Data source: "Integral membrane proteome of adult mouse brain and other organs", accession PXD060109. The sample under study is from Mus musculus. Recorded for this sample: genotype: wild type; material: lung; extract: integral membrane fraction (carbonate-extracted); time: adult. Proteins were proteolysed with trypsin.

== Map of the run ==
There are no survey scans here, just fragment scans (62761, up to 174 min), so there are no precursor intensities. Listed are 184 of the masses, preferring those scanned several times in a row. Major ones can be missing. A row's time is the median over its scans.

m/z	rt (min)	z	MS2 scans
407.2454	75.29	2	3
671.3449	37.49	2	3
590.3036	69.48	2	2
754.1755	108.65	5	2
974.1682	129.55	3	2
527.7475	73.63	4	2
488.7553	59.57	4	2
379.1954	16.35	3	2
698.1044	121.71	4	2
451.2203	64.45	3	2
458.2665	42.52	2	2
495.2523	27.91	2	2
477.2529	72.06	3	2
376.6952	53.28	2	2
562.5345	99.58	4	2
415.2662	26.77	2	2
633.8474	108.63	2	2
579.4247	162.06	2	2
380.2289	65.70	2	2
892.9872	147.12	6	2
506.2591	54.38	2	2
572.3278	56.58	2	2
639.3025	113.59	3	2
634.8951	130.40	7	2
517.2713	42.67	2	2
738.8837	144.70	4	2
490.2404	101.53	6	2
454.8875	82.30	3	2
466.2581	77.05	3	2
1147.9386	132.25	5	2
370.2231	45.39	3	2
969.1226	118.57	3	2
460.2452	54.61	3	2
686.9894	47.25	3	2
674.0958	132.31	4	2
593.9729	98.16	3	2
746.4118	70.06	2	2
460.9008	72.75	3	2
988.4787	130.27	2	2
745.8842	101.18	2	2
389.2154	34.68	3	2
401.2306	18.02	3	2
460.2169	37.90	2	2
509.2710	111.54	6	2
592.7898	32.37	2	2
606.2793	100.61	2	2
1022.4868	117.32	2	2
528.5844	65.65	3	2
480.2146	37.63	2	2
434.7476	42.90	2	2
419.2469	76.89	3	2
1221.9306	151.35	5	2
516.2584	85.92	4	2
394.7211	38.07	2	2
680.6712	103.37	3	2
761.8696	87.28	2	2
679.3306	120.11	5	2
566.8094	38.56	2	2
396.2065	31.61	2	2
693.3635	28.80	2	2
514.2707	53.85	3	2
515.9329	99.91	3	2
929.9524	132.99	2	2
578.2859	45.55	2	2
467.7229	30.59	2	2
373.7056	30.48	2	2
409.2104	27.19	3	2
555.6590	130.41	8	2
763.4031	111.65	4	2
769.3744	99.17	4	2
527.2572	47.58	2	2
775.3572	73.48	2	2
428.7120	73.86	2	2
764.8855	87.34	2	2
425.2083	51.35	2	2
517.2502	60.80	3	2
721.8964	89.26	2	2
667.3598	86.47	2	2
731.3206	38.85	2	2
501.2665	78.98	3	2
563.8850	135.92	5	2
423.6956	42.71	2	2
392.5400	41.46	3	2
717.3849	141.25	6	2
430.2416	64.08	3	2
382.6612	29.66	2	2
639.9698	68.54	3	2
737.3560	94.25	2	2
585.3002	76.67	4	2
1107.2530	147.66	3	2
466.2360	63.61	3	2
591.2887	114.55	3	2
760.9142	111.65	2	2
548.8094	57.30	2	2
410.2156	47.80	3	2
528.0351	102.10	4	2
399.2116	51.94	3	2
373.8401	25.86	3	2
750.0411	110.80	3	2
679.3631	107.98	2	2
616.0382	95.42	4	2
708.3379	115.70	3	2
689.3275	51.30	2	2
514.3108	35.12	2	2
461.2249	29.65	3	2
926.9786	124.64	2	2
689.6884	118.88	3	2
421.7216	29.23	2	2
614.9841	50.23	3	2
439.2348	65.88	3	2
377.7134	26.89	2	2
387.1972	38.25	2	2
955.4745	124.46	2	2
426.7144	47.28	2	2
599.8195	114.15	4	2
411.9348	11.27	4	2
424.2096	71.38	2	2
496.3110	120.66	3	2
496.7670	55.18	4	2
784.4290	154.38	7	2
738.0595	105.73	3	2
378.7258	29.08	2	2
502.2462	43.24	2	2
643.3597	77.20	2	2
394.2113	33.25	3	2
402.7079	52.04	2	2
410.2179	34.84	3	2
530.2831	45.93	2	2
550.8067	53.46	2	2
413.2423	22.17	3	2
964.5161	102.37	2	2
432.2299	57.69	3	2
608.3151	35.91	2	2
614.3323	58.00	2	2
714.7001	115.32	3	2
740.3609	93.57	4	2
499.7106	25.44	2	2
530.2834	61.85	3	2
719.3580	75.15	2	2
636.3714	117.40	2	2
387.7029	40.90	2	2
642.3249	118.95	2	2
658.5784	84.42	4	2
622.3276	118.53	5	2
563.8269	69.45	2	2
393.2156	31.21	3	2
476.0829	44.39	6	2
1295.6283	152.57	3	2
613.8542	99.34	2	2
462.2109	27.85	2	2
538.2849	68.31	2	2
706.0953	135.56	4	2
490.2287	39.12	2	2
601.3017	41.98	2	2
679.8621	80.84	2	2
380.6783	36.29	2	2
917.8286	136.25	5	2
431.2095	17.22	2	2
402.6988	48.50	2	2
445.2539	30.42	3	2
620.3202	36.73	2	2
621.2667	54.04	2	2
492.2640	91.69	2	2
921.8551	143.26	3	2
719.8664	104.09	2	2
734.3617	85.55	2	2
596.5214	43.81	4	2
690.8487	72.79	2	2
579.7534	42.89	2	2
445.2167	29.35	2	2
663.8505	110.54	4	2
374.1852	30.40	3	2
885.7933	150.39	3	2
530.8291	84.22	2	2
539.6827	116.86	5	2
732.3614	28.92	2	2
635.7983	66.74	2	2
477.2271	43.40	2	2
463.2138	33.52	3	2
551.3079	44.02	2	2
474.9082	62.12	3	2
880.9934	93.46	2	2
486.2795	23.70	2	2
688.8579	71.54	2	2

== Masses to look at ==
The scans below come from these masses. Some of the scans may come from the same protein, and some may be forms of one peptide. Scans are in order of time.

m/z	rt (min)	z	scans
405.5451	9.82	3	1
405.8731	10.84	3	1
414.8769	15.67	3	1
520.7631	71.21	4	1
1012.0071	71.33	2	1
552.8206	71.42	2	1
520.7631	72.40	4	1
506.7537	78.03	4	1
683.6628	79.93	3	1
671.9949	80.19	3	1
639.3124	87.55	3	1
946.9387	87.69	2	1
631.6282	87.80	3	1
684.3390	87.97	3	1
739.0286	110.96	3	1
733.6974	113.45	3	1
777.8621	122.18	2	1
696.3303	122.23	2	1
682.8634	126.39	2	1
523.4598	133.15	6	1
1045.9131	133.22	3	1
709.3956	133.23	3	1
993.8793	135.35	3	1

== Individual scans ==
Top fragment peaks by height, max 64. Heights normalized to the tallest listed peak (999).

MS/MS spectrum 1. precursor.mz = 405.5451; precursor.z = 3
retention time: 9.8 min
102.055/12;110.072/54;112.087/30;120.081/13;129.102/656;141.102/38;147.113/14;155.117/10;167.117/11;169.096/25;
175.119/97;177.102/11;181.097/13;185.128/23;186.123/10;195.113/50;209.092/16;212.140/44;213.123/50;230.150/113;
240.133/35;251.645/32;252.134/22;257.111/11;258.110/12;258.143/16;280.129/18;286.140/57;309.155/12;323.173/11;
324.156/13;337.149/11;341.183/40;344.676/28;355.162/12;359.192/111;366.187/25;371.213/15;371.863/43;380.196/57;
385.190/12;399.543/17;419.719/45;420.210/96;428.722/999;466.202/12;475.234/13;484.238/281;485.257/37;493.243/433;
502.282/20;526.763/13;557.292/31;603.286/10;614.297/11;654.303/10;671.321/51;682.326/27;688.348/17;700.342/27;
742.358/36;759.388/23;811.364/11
Rank 1: TKEPAGENGRR - high, 99%
From: NADPH--cytochrome P450 reductase (Por, P37040)
Matched peaks:
y1 175.119
y4 502.282
y4++ 251.645
y6 688.348
y6++ 344.676
y7 759.388
y7++ 380.196
y8++ 428.722
y9++ 493.243
y10++ 557.292
y10+++ 371.863
b2 230.150
b3 359.192
y3-NH3 371.213
y4-NH3 485.257
y5-NH3 614.297
y6-NH3 671.321
y7-NH3 742.358
y8-H2O++ 419.719
y8-NH3++ 420.210
y9-H2O++ 484.238
b2-H2O 212.140
b2-NH3 213.123
b3-H2O 341.183
precursor-H2O+++ 399.543
internal PA-CO 141.102
internal PA 169.096
internal KE-H2O 240.133
internal AGE 258.110
internal KE 258.143
internal EPAG 355.162
E immonium 102.055
R-NH3 immonium 112.087

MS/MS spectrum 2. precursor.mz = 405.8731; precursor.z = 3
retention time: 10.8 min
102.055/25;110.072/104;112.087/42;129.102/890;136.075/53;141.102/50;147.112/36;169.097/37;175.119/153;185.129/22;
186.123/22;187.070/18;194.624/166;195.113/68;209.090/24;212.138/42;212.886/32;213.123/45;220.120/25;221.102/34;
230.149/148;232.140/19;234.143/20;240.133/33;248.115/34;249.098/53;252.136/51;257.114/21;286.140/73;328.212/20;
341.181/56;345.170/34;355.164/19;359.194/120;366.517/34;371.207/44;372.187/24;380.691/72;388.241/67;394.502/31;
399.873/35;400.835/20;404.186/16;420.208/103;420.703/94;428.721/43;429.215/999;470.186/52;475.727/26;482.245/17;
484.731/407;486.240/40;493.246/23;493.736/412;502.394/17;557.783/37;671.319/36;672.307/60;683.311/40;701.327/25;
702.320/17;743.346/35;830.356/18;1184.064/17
Relative to scan 1, this peptide measures about 0.98 Da heavier. Recurring here: that scan's b2, b3 and y1. Shifted by that mass, divided by the ion's charge: that scan's y4++ to 252.136, y6++ to 345.170, y7++ to 380.691, y8++ to 429.215, y9++ to 493.736.
Rank 1: TKEPAGEN(+0.98)GRR - high, 99%
From: NADPH--cytochrome P450 reductase (Por, P37040)
Matched peaks:
y1 175.119
y3 388.241
y3++ 194.624
y4++ 252.136
y6++ 345.170
y7++ 380.691
y8++ 429.215
y9++ 493.736
y10++ 557.783
b2 230.149
b3 359.194
y4-NH3 486.240
y6-H2O 671.319
y6-NH3 672.307
y7-NH3 743.346
y8-H2O++ 420.208
y8-NH3++ 420.703
y9-H2O++ 484.731
b2-H2O 212.138
b2-NH3 213.123
b3-H2O 341.181
precursor-H2O+++ 399.873
internal PA-CO 141.102
internal PA 169.097
internal GE 187.070
internal EPAG 355.164
internal PAGEN(+0.98) 470.186
E immonium 102.055
R-NH3 immonium 112.087

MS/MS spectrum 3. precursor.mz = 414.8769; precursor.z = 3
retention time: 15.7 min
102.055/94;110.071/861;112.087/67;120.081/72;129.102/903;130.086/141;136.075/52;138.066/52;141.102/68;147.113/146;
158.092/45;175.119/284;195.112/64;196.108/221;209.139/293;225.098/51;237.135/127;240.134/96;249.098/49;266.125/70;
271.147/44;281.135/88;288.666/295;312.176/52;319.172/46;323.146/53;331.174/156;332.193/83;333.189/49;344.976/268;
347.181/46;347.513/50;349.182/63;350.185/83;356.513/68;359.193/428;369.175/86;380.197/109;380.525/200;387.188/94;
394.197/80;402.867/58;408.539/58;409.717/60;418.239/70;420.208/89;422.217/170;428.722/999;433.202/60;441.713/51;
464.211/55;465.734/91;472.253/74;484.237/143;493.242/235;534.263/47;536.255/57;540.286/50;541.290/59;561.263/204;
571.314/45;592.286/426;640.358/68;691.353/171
Rank 1: (+27.99)-TKEPAGENGRR - very low, 35%
From: NADPH--cytochrome P450 reductase (Por, P37040), if the peptide is right
Matched peaks:
y1 175.119
y7++ 380.197
y8++ 428.722
y9++ 493.242
b3 387.188
b4 484.237
y1-NH3 158.092
y8-NH3++ 420.208
b2-H2O 240.134
b3-H2O 369.175
a1 102.055
a3 359.193
R-NH3 immonium 112.087

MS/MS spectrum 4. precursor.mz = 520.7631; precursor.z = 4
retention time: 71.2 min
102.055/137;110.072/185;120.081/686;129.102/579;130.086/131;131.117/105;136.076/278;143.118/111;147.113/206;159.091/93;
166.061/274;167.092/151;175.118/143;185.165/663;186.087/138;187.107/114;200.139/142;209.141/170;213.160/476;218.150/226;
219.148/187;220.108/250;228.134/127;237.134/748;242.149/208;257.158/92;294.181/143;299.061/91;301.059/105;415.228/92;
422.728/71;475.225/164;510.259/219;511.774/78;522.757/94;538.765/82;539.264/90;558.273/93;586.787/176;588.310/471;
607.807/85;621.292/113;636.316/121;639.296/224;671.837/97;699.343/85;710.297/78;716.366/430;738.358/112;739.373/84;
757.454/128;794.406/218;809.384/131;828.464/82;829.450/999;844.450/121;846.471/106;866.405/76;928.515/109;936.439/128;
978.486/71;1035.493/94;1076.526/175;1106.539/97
Rank 1: none found

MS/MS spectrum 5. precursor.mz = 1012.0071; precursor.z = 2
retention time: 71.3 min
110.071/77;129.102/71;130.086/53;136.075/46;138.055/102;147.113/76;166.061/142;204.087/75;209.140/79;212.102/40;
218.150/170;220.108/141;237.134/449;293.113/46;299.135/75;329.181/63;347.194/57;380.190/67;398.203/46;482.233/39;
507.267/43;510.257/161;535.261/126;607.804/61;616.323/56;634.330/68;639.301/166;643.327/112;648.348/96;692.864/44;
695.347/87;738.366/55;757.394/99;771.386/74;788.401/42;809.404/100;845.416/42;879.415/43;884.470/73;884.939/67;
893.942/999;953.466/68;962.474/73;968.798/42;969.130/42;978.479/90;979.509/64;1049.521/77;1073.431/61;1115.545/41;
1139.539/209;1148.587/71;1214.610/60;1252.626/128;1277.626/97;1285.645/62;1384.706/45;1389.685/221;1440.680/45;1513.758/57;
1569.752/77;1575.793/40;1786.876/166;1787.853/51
Rank 1: VHPNSVHIC(+57.02)AVAVEYEAK - high, 99%
From: NADPH--cytochrome P450 reductase (Por, P37040)
Matched peaks:
y1 147.113
y2 218.150
y3 347.194
y4 510.257
y5 639.301
y6 738.366
y7 809.404
y9 979.509
y10 1139.539
y11 1252.626
y12 1389.685
y12++ 695.347
y14 1575.793
y14++ 788.401
y15++ 845.416
y16 1786.876
y16++ 893.942
y17++ 962.474
b2 237.134
b5 535.261
b6 634.330
b7 771.386
b8 884.470
b10 1115.545
b11 1214.610
b11++ 607.804
b12 1285.645
b12++ 643.327
b13 1384.706
b13++ 692.864
b14 1513.758
y1-H2O 129.102
y1-NH3 130.086
y3-H2O 329.181
y16-H2O++ 884.939
y17-H2O++ 953.466
b6-H2O 616.323
b16-H2O 1787.853
a2 209.140
a5 507.267
internal PN 212.102
internal EY 293.113
internal PNS 299.135
internal PNSV 398.203
internal PNSVHI 648.348
H immonium 110.071
Y immonium 136.075

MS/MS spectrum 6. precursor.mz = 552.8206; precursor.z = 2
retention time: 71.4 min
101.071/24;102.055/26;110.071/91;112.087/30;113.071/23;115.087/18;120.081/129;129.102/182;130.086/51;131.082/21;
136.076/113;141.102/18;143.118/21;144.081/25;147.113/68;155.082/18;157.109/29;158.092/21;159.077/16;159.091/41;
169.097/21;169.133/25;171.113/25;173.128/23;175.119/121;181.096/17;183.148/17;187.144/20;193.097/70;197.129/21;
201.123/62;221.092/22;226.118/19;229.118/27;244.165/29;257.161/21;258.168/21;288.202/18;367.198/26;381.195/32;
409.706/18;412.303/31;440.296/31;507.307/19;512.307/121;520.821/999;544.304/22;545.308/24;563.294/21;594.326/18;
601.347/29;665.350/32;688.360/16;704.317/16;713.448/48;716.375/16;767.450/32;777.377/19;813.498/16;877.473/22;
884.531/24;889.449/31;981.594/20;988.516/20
Rank 1: RALVPM(+15.99)FVR - fairly high, 90%
From: NADPH--cytochrome P450 reductase (Por, P37040)
Matched peaks:
y1 175.119
y5 665.350
b4 440.296
y1-H2O 157.109
y1-NH3 158.092
y2-NH3 257.161
y5-CH4SO 601.347
y7-CH4SO 813.498
y8-CH4SO 884.531
a4 412.303
precursor-CH4SO++ 520.821
precursor-NH3++ 544.304
R-NH3 immonium 112.087
F immonium 120.081

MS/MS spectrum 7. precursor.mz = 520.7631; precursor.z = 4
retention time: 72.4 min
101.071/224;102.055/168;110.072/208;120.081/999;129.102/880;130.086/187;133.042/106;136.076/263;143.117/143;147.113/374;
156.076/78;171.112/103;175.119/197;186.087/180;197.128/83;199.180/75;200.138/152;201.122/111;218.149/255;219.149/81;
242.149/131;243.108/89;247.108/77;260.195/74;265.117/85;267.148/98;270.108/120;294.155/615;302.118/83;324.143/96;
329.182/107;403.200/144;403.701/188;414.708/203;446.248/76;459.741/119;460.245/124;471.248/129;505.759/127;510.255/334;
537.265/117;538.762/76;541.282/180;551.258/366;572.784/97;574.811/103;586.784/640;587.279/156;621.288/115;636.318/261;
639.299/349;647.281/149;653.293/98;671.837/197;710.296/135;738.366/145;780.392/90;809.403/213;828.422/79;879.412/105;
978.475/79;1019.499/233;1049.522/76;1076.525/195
Rank 1: VH(+57.02)PNSVHIC(+57.02)AVAVEYEAK - low, 50%; or (+57.02)-VHPNSVHIC(+57.02)AVAVEYEAK - very low, 25%
These differ only in where the modification sits.
From: NADPH--cytochrome P450 reductase (Por, P37040), if the peptide is right
Matched peaks under the best match:
y1 147.113
y2 218.149
y4 510.255
y5 639.299
y6 738.366
y7 809.403
b2 294.155
b7++ 414.708
b8++ 471.248
b10++ 586.784
b11++ 636.318
b12++ 671.837
y1-H2O 129.102
y1-NH3 130.086
y2-H2O 200.138
y2-NH3 201.122
y3-H2O 329.182
y5-H2O 621.288
internal AV-CO 143.117
internal AV 171.112
internal AVA 242.149
E immonium 102.055
H immonium 110.072
C(cam) immonium 133.042
Y immonium 136.076

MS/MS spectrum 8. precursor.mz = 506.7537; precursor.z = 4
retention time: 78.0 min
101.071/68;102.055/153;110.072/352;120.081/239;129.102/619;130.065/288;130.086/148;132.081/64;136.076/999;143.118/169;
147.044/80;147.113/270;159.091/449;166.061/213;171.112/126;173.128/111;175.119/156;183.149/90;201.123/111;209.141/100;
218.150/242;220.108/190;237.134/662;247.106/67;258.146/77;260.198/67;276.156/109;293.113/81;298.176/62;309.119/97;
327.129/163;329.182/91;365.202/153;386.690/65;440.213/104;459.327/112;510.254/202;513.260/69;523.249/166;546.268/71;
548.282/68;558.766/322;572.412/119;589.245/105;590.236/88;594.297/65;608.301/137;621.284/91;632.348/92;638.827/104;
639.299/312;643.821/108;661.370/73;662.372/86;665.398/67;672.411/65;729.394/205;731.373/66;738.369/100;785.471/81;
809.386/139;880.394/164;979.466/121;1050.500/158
Relative to scan 5, the neutral mass is about 0.99 Da heavier. Recurring here: scan 5's b2, y1, y2, y4, y5 and y6. Shifted by that mass, divided by the ion's charge: scan 5's b11++ to 608.301, b12++ to 643.821.
Rank 1: VHPN(+0.98)SVHIC(+57.02)AVAVEYEAK - fairly high, 90%
From: NADPH--cytochrome P450 reductase (Por, P37040)
Matched peaks:
y1 147.113
y2 218.150
y4 510.254
y5 639.299
y6 738.369
b2 237.134
b7++ 386.690
b9++ 523.249
b10++ 558.766
b11++ 608.301
b12++ 643.821
y1-H2O 129.102
y1-NH3 130.086
y2-NH3 201.123
y3-H2O 329.182
y5-H2O 621.284
a2 209.141
internal AV-CO 143.118
internal AV 171.112
internal EY 293.113
E immonium 102.055
H immonium 110.072
Y immonium 136.076

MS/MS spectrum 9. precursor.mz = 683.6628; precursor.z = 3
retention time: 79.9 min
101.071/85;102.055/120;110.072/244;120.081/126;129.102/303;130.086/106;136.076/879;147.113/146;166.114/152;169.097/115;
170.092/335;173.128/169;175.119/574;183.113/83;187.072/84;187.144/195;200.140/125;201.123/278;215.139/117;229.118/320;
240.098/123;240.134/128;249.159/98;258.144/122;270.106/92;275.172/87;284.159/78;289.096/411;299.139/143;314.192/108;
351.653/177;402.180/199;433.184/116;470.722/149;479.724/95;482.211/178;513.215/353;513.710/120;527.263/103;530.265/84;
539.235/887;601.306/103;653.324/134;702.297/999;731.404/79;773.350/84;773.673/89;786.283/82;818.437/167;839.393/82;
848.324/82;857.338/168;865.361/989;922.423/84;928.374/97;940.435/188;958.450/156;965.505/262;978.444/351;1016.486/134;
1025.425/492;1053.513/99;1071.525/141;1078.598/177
Rank 1: EQGKEVGETLLYYGC(+47.98)RR - fairly high, 85%
From: NADPH--cytochrome P450 reductase (Por, P37040)
Matched peaks:
y1 175.119
y2++ 166.114
y3 482.211
y4 539.235
y5 702.297
y5++ 351.653
y6 865.361
y6++ 433.184
y7 978.444
b9 958.450
b9++ 479.724
b10 1071.525
y2-NH3 314.192
y6-NH3 848.324
b2-H2O 240.098
b6-H2O 653.324
b8-H2O 839.393
b9-H2O 940.435
b9-H2O++ 470.722
b10-H2O 1053.513
b10-H2O++ 527.263
a1 102.055
internal GE 187.072
internal TL-CO 187.144
internal EV-CO 201.123
internal TL 215.139
internal EV 229.118
internal KE-H2O 240.134
internal KE 258.144
Q immonium 101.071
Y immonium 136.076

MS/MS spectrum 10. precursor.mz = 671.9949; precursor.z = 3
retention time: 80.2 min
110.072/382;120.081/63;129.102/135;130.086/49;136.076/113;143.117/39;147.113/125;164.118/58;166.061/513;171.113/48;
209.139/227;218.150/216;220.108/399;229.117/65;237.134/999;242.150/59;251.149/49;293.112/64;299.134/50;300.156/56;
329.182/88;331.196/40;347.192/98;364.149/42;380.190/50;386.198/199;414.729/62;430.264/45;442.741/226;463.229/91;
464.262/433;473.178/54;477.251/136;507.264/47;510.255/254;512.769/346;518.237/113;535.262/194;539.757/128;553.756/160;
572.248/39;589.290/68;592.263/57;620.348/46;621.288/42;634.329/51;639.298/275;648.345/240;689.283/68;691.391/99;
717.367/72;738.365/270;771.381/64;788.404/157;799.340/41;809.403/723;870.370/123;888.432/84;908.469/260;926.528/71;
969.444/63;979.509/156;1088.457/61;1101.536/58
Compared with scan 5, this peptide measures about 9.04 Da lighter. Shared peaks include scan 5's y1, y2, y3, y4, y5, y6, y7 and y9.
Rank 1: VHPNSVHIC(+47.98)AVAVEYEAK - fairly high, 90%
From: NADPH--cytochrome P450 reductase (Por, P37040)
Matched peaks:
y1 147.113
y2 218.150
y3 347.192
y4 510.255
y5 639.298
y6 738.365
y7 809.403
y8 908.469
y9 979.509
b2 237.134
b5 535.262
b6 634.329
b7 771.381
b7++ 386.198
b8++ 442.741
b9++ 518.237
b10++ 553.756
y1-H2O 129.102
y1-NH3 130.086
y3-H2O 329.182
y5-H2O 621.288
a2 209.139
a5 507.264
internal AV-CO 143.117
internal AV 171.113
internal VE 229.117
internal AVA 242.150
internal HI 251.149
internal EY 293.112
internal PNS 299.134
internal AVE 300.156
internal YEA 364.149
internal HIC(+47.98)A 473.178
internal PNSVHI 648.345
H immonium 110.072
Y immonium 136.076

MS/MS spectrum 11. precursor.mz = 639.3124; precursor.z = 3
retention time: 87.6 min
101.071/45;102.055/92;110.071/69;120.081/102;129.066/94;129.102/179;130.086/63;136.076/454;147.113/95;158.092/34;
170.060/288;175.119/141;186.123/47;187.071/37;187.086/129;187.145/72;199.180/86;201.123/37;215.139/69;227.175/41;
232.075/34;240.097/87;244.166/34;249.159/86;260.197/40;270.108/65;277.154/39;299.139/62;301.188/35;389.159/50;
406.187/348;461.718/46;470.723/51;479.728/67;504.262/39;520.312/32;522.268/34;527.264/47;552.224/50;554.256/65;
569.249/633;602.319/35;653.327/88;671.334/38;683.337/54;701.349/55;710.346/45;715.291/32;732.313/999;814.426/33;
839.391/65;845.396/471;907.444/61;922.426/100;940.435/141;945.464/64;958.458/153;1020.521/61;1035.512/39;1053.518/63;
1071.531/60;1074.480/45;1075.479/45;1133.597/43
Rank 1: EQGKEVGETLLYYGC(+71.04)R - low, 40%
From: NADPH--cytochrome P450 reductase (Por, P37040), if the peptide is right
Matched peaks:
y1 175.119
y3 406.187
y4 569.249
y5 732.313
y6 845.396
b6 671.334
b9++ 479.728
b10 1071.531
y1-NH3 158.092
y3-NH3 389.159
y4-NH3 552.224
y5-NH3 715.291
b2-H2O 240.097
b5-H2O 554.256
b6-H2O 653.327
b7-H2O 710.346
b8-H2O 839.391
b9-H2O 940.435
b9-H2O++ 470.723
b10-H2O 1053.518
b10-H2O++ 527.264
a1 102.055
precursor++ 958.458
internal GK 186.123
internal GE 187.071
internal TL-CO 187.145
internal LL-CO 199.180
internal TL 215.139
internal LL 227.175
internal GC(+71.04) 232.075
internal LY-CO 249.159
internal LY 277.154
Q immonium 101.071
Y immonium 136.076

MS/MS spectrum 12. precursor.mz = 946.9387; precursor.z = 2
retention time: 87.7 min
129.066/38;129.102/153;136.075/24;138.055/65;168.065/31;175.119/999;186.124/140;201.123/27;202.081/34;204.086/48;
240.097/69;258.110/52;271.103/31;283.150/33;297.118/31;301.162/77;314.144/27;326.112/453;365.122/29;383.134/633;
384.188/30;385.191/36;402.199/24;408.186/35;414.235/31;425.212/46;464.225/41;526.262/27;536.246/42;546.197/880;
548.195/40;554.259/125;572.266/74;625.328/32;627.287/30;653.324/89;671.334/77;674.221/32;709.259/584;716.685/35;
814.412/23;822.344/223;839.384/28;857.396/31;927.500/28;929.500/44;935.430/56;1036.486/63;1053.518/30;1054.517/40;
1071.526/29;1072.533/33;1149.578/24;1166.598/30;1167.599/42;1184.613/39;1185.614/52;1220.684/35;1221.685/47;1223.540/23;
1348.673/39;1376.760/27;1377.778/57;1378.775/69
Against scan 9, the neutral mass is about 156.10 Da lighter. Recurring here: scan 9's b10 and y1. Shifted by that mass: scan 9's y3 to 326.112 (y2 here), y4 to 383.134 (y3 here), y5 to 546.197 (y4 here), y6 to 709.259 (y5 here), y7 to 822.344 (y6 here).
Rank 1: EQGKEVGETLLYYGC(+47.98)R - fairly high, 90%
From: NADPH--cytochrome P450 reductase (Por, P37040)
Matched peaks:
y1 175.119
y2 326.112
y3 383.134
y4 546.197
y5 709.259
y6 822.344
y7 935.430
b2 258.110
b5 572.266
b6 671.334
b8 857.396
b10 1071.526
b11 1184.613
y3-H2O 365.122
b2-H2O 240.097
b3-H2O 297.118
b4-H2O 425.212
b5-H2O 554.259
b6-H2O 653.324
b8-H2O 839.384
b10-H2O 1053.518
b11-H2O 1166.598
internal GK 186.124
internal GKEV 414.235
Y immonium 136.075
b10-H2O M+1 1054.517
b10 M+1 1072.533
b11-H2O M+1 1167.599
b11 M+1 1185.614

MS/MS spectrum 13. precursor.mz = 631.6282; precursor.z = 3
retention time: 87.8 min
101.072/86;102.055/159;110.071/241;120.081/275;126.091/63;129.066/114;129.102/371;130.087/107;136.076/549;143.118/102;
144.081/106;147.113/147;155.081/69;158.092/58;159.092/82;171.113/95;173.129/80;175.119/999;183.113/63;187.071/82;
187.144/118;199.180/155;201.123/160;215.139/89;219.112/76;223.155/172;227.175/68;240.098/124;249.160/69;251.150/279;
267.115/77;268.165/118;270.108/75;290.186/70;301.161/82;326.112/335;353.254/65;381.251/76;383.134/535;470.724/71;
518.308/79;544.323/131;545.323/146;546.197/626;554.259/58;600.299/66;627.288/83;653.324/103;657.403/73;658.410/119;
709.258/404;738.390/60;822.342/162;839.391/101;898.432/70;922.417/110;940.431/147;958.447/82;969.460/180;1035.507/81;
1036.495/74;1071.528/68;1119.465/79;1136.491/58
The same neutral mass as scan 12, in a different charge state and at about the same time. The peaks in common include scan 12's b10, y1, y2, y3, y4, y5 and y6.
Rank 1: EQGKEVGETLLYYGC(+47.98)R - fairly high, 90%
From: NADPH--cytochrome P450 reductase (Por, P37040)
Matched peaks:
y1 175.119
y2 326.112
y3 383.134
y4 546.197
y5 709.258
y6 822.342
b9 958.447
b10 1071.528
y1-NH3 158.092
b2-H2O 240.098
b5-H2O 554.259
b6-H2O 653.324
b8-H2O 839.391
b9-H2O 940.431
b9-H2O++ 470.724
a1 102.055
internal GE 187.071
internal TL-CO 187.144
internal LL-CO 199.180
internal TL 215.139
internal LL 227.175
Q immonium 101.072
Y immonium 136.076

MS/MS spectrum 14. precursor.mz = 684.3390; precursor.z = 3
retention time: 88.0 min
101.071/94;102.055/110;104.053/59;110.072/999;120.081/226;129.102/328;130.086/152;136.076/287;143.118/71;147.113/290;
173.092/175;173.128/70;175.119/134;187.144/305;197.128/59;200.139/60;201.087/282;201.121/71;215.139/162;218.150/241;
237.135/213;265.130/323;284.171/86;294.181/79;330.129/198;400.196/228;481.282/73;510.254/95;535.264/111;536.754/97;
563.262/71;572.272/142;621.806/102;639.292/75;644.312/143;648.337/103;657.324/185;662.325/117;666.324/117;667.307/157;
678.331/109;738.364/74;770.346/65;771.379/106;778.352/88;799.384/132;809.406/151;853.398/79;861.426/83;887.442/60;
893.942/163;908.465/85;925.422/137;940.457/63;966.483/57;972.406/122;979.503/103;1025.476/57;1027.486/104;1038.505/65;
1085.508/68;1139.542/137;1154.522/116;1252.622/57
Against scan 5, the neutral mass is about 28.00 Da heavier. Shared peaks include scan 5's y4, y5, y6, y7, y9, y10, y11 and y16++. Shifted by that mass, divided by the ion's charge: scan 5's b2 to 265.130, b5 to 563.262, b6 to 662.325, b7 to 799.384, b11++ to 621.806.
Rank 1: (+27.99)-VHPNSVHIC(+57.02)AVAVEYEAK - fairly high, 85%
From: NADPH--cytochrome P450 reductase (Por, P37040)
Matched peaks:
y1 147.113
y2 218.150
y4 510.254
y5 639.292
y6 738.364
y7 809.406
y8 908.465
y9 979.503
y10 1139.542
y11 1252.622
y16++ 893.942
b2 265.130
b5 563.262
b6 662.325
b7 799.384
b7++ 400.196
b9++ 536.754
b10++ 572.272
b11++ 621.806
b12++ 657.324
b14++ 771.379
y1-H2O 129.102
y1-NH3 130.086
y2-H2O 200.139
y2-NH3 201.121
b6-H2O 644.312
a2 237.135
a5 535.264
precursor-H2O+++ 678.331
internal EA-CO 173.092
internal EA 201.087
E immonium 102.055
H immonium 110.072
Y immonium 136.076

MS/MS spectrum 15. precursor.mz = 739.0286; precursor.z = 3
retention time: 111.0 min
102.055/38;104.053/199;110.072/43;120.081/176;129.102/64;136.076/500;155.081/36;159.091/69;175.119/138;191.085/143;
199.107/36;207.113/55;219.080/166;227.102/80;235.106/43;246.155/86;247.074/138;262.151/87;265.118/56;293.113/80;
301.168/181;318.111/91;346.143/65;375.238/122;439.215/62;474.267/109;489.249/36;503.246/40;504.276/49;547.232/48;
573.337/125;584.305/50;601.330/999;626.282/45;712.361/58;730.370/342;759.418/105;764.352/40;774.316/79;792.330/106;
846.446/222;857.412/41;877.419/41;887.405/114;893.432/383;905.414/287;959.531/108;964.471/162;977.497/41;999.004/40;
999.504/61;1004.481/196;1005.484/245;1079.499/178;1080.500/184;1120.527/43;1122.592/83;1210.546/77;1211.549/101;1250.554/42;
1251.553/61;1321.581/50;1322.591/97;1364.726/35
Rank 1: M(+15.99)ASSSGEGKELYLSWVVEAR - high, 99%
From: NADPH--cytochrome P450 reductase (Por, P37040)
Matched peaks:
y1 175.119
y2 246.155
y4 474.267
y5 573.337
y6 759.418
y7 846.446
y8 959.531
y9 1122.592
y11 1364.726
y18++ 999.004
b2 219.080
b2-CH4SO 155.081
a2 191.085
E immonium 102.055
M immonium 104.053
Y immonium 136.076
W immonium 159.091
y18++ M+1 999.504
Likely also present: FFDHSGTLVMDAYEPEISR, charge 3, m/z 738.68; its peaks: y2 262.151, y3 375.238, y4 504.276, b4 547.232, y5 601.330, y6 730.370, b7 792.330, y7 893.432, b8 905.414, y8 964.471, b9 1004.481, y9 1079.499, y10 1210.546, b11 1250.554, b12 1321.581

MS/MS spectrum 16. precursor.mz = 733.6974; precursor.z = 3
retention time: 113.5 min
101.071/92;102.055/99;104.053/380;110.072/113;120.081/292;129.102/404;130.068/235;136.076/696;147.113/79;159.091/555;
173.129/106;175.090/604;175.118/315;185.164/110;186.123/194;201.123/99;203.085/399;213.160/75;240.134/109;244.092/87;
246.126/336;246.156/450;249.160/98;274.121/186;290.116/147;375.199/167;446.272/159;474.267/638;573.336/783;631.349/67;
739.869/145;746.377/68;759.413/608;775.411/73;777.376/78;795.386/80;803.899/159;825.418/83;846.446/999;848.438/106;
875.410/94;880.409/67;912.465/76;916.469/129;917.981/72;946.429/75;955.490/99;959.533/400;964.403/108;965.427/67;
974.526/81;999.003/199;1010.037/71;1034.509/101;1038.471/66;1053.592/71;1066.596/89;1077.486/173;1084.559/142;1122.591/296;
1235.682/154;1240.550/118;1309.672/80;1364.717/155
Relative to scan 15, the neutral mass is about 15.99 Da lighter. Shared peaks include that scan's y4, y5, y6, y7, y8, y9, y11 and y18++. Shifted by that mass: that scan's b2 to 203.085.
Rank 1: MASSSGEGKELYLSWVVEAR - high, 99%
From: NADPH--cytochrome P450 reductase (Por, P37040)
Matched peaks:
y1 175.118
y2 246.156
y3 375.199
y4 474.267
y5 573.336
y6 759.413
y7 846.446
y8 959.533
y9 1122.591
y10 1235.682
y11 1364.717
y17++ 955.490
y18++ 999.003
b2 203.085
b3 290.116
b10 964.403
b11 1077.486
b12 1240.550
a2 175.090
internal LS-CO 173.129
internal GK 186.123
internal LS 201.123
internal GEG 244.092
internal SW 274.121
E immonium 102.055
M immonium 104.053
Y immonium 136.076
W immonium 159.091

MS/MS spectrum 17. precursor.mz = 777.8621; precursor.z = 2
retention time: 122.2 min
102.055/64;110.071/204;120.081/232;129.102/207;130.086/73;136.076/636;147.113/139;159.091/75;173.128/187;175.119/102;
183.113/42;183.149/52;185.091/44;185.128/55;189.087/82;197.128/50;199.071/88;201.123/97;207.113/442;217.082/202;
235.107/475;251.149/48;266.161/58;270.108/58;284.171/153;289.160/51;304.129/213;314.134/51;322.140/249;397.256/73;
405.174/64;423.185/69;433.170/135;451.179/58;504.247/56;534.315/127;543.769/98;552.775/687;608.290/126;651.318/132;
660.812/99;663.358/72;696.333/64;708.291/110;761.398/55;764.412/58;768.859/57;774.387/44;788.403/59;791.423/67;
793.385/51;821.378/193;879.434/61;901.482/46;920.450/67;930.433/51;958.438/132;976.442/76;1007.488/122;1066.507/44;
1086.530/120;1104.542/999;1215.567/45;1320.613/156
Rank 1: YASEPSEQEHLHK - high, 99%
From: NADPH--cytochrome P450 reductase (Por, P37040)
Matched peaks:
y1 147.113
y2 284.171
y3 397.256
y4 534.315
y5 663.358
y6 791.423
y7 920.450
y8 1007.488
y8++ 504.247
y9 1104.542
y9++ 552.775
y11 1320.613
y11++ 660.812
y12++ 696.333
b2 235.107
b3 322.140
b4 451.179
y1-H2O 129.102
y1-NH3 130.086
y2-H2O 266.161
y6-NH3 774.387
y9-H2O 1086.530
y9-H2O++ 543.769
y10-H2O 1215.567
y10-H2O++ 608.290
b3-H2O 304.129
b4-H2O 433.170
a2 207.113
a4 423.185
precursor-H2O++ 768.859
internal PS 185.091
internal SE-CO 189.087
internal SE-H2O 199.071
internal SE 217.082
internal HL 251.149
internal SEP 314.134
internal PSEQEH 708.291
E immonium 102.055
H immonium 110.071
Y immonium 136.076

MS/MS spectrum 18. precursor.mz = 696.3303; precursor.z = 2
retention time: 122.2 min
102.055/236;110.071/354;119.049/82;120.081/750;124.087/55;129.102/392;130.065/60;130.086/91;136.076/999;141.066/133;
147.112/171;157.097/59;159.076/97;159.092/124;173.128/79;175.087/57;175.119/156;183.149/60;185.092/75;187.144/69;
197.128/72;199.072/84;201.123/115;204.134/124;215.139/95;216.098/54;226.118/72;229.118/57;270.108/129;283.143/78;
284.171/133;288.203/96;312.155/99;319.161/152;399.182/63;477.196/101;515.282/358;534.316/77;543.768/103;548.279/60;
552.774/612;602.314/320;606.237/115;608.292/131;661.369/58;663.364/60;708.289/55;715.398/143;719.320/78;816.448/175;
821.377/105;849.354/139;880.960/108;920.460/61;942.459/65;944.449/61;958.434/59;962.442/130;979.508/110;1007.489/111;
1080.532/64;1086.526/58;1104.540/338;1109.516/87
Relative to scan 17, this peptide measures about 163.06 Da lighter. The peaks in common include scan 17's y1, y2, y4, y5, y7, y8, y9 and y9++. Moved by the same mass: that scan's b3 to 159.076 (b2 here).
Rank 1: ASEPSEQEHLHK - high, 99%
From: NADPH--cytochrome P450 reductase (Por, P37040)
Matched peaks:
y1 147.112
y2 284.171
y4 534.316
y5 663.364
y7 920.460
y8 1007.489
y9 1104.540
y9++ 552.774
b2 159.076
y1-H2O 129.102
y1-NH3 130.086
y9-H2O 1086.526
y9-H2O++ 543.768
y10-H2O++ 608.292
b2-H2O 141.066
b3-H2O 270.108
internal PSEQEH 708.289
E immonium 102.055
H immonium 110.071

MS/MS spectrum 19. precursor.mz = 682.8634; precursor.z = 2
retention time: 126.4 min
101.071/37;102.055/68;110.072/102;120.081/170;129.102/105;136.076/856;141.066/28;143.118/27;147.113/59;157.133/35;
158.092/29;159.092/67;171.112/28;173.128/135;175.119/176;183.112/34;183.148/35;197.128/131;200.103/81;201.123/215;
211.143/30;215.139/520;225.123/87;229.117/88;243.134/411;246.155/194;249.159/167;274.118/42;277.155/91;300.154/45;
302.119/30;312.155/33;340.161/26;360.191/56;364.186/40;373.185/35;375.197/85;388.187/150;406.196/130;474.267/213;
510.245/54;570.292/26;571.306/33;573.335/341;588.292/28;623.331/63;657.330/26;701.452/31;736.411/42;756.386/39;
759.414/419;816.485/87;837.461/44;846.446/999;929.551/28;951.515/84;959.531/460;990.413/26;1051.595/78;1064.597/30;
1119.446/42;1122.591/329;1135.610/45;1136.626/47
Relative to scan 16, this peptide measures about 834.36 Da lighter. Shared peaks include that scan's y2, y3, y4, y5, y6, y7, y8 and y9. Moved by the same mass: scan 16's b11 to 243.134 (b2 here), b12 to 406.196 (b3 here).
Rank 1: ELYLSWVVEAR - high, 99%
From: NADPH--cytochrome P450 reductase (Por, P37040)
Matched peaks:
y1 175.119
y2 246.155
y3 375.197
y4 474.267
y5 573.335
y6 759.414
y7 846.446
y8 959.531
y9 1122.591
b2 243.134
b3 406.196
y1-NH3 158.092
b2-H2O 225.123
b3-H2O 388.187
a1 102.055
a2 215.139
internal LS-CO 173.128
internal LS-H2O 183.112
internal LS 201.123
internal VE 229.117
internal LY-CO 249.159
internal SW 274.118
internal LY 277.155
internal VEA 300.154
internal YLS 364.186
internal SWV 373.185
Y immonium 136.076
W immonium 159.092

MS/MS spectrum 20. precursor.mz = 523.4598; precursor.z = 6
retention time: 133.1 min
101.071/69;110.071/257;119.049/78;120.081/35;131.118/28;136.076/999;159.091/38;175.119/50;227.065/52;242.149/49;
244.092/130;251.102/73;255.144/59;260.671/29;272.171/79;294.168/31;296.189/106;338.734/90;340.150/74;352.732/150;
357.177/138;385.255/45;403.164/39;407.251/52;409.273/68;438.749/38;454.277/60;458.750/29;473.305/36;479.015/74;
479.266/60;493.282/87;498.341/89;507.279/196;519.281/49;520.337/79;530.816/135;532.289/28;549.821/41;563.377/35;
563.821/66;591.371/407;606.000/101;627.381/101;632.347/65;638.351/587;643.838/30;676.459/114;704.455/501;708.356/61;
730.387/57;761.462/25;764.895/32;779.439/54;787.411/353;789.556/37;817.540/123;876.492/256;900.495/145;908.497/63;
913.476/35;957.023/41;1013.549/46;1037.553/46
Rank 1: RHILAILQDYPSLRPPIDHLC(+57.02)ELLPR - high, 99%
From: NADPH--cytochrome P450 reductase (Por, P37040)
Matched peaks:
y1 175.119
y2 272.171
y3 385.255
y4 498.341
y5 627.381
y6 787.411
y7 900.495
y8 1037.553
y8++ 519.281
y12++ 730.387
y15++ 908.497
y15+++ 606.000
y16++ 957.023
y16+++ 638.351
b2 294.168
b3 407.251
b4 520.337
b4++ 260.671
b5 591.371
b5++ 296.189
b6 704.455
b6++ 352.732
b7 817.540
b7++ 409.273
b8++ 473.305
b9++ 530.816
y2-NH3 255.144
a5 563.377
a6 676.459
internal LQ 242.149
internal QD 244.092
internal LQD 357.177
internal LC(+57.02)E 403.164
internal PSLR 454.277
Q immonium 101.071
H immonium 110.071
Y immonium 136.076

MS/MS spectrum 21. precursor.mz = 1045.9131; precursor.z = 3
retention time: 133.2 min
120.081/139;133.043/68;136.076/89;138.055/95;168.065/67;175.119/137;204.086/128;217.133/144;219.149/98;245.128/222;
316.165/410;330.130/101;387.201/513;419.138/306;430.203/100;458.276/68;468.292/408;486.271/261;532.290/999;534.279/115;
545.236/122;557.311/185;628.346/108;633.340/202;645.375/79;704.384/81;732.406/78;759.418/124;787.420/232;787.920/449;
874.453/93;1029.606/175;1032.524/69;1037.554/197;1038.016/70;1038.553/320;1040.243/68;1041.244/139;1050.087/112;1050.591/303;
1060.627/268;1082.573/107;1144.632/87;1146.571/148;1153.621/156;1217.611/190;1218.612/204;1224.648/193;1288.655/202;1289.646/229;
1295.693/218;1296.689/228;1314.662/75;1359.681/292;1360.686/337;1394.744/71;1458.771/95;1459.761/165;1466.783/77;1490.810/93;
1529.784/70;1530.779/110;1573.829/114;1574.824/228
Same neutral mass as scan 20, in a different charge state and at about the same time. The peaks in common include scan 20's y1, y6 and y8.
Rank 1: RHILAILQDYPSLRPPIDHLC(+57.02)ELLPR - fairly high, 90%
From: NADPH--cytochrome P450 reductase (Por, P37040)
Matched peaks:
y1 175.119
y6 787.420
y8 1037.554
y10++ 633.340
y12 1459.761
y17++ 1038.553
b9 1060.627
b12++ 704.384
b18++ 1050.087
precursor-NH3+++ 1040.243
C(cam) immonium 133.043
Y immonium 136.076
Likely also present: FVPFAAVAAANC(+57.02)INIPLM(+15.99)R, charge 2, m/z 1046.05; its peaks: y4 532.290, y5 645.375, b7 732.406, y6 759.418, y8 1032.524, y9 1146.571, y10 1217.611, y11 1288.655, y12 1359.681, y14 1529.784

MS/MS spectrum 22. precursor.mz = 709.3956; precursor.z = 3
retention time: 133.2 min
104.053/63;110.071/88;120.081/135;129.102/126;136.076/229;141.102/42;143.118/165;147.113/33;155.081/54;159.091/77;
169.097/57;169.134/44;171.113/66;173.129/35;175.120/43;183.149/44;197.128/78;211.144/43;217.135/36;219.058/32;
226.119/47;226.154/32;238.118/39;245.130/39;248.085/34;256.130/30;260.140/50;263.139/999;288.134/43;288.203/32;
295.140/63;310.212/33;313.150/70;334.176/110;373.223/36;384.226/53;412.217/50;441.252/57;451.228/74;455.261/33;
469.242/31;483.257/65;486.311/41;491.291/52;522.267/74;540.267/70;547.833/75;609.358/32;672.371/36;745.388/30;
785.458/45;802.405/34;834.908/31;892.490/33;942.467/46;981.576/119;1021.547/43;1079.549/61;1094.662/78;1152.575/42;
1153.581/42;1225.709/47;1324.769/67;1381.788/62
Rank 1: LPFKPTTPVIMVGPGTGVAPF - high, 99%
From: NADPH--cytochrome P450 reductase (Por, P37040)
Matched peaks:
y2 263.139
y3 334.176
y8 745.388
y9 802.405
b2 211.144
b4 486.311
b7 785.458
b9 981.576
b9++ 491.291
b10 1094.662
b10++ 547.833
b11 1225.709
b12 1324.769
b13 1381.788
y2-H2O 245.130
b7-H2O++ 384.226
a2 183.149
internal AP-CO 141.102
internal VA-CO 143.118
internal GP 155.081
internal AP 169.097
internal PV-CO 169.134
internal VA 171.113
internal PV 197.128
internal KP 226.154
internal PGT-H2O 238.118
internal PGT 256.130
internal PVI 310.212
internal GPGT 313.150
internal PFK 373.223
internal PGTGV 412.217
internal PVIM 441.252
internal PGTGVA 483.257
internal PTTPVI 609.358
internal PFKPTT 672.371
M immonium 104.053
F immonium 120.081

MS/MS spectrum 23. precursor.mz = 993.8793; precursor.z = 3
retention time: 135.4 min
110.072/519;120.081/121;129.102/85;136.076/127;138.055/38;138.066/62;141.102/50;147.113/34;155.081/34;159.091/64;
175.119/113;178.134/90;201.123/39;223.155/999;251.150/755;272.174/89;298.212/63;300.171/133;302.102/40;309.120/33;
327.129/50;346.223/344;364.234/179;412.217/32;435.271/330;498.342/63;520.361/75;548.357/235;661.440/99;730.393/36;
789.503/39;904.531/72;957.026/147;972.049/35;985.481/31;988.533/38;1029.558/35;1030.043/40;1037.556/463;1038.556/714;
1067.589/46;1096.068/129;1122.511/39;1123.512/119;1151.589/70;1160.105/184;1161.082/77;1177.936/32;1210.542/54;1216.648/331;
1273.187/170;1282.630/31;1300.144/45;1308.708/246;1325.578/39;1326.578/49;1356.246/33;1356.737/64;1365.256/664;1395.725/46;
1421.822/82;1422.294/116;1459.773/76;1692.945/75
Relative to scan 20, this peptide measures about 156.10 Da lighter. Recurring here: that scan's y1, y2, y4, y8, y12++ and y16++. Shifted by that mass: that scan's b3 to 251.150 (b2 here), b4 to 364.234 (b3 here), b5 to 435.271 (b4 here), b6 to 548.357 (b5 here), b7 to 661.440 (b6 here).
Rank 1: HILAILQDYPSLRPPIDHLC(+57.02)ELLPR - high, 99%
From: NADPH--cytochrome P450 reductase (Por, P37040)
Matched peaks:
y1 175.119
y2 272.174
y4 498.342
y8 1037.556
y12 1459.773
y12++ 730.393
y16++ 957.026
y17++ 1038.556
y18++ 1096.068
y19++ 1160.105
y20++ 1216.648
y21++ 1273.187
y22++ 1308.708
y23++ 1365.256
b2 251.150
b3 364.234
b4 435.271
b5 548.357
b6 661.440
b7 789.503
b8 904.531
b9 1067.589
b17++ 972.049
y17-H2O++ 1029.558
y17-NH3++ 1030.043
y19-NH3++ 1151.589
y23-H2O++ 1356.246
y23-NH3++ 1356.737
b3-H2O 346.223
a2 223.155
a5 520.361
internal SL 201.123
internal ILA 298.212
H immonium 110.072
Y immonium 136.076

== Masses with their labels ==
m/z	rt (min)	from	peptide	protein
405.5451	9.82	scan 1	TKEPAGENGRR	Por
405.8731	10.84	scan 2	TKEPAGEN(+0.98)GRR	Por
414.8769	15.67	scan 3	(+27.99)-TKEPAGENGRR (only a guess)	Por, if the peptide is right
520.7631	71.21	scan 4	not assigned	-
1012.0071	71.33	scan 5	VHPNSVHIC(+57.02)AVAVEYEAK	Por
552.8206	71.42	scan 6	RALVPM(+15.99)FVR	Por
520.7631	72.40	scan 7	VH(+57.02)PNSVHIC(+57.02)AVAVEYEAK (only a guess)	Por, if the peptide is right
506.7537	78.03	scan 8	VHPN(+0.98)SVHIC(+57.02)AVAVEYEAK	Por
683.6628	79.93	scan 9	EQGKEVGETLLYYGC(+47.98)RR	Por
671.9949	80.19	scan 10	VHPNSVHIC(+47.98)AVAVEYEAK	Por
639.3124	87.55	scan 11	EQGKEVGETLLYYGC(+71.04)R (only a guess)	Por, if the peptide is right
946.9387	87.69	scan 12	EQGKEVGETLLYYGC(+47.98)R	Por
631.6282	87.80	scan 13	EQGKEVGETLLYYGC(+47.98)R	Por
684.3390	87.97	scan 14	(+27.99)-VHPNSVHIC(+57.02)AVAVEYEAK	Por
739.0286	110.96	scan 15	M(+15.99)ASSSGEGKELYLSWVVEAR	Por
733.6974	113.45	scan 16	MASSSGEGKELYLSWVVEAR	Por
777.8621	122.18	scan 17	YASEPSEQEHLHK	Por
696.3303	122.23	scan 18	ASEPSEQEHLHK	Por
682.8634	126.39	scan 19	ELYLSWVVEAR	Por
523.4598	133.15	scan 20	RHILAILQDYPSLRPPIDHLC(+57.02)ELLPR	Por
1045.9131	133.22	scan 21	RHILAILQDYPSLRPPIDHLC(+57.02)ELLPR	Por
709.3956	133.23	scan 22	LPFKPTTPVIMVGPGTGVAPF	Por
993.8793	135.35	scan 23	HILAILQDYPSLRPPIDHLC(+57.02)ELLPR	Por

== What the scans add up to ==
- Scans 1, 2, 5, 6, 8, 9, 10, 12, 13, 14, 15, 16, 17, 18, 19, 20, 21, 22 and 23: 12 peptides of NADPH--cytochrome P450 reductase (Por, P37040). These scans cover residues 392-450, 464-481, 496-514, 520-540 and 552-568 of its 678 residues. Scans 3, 7 and 11 may belong here too.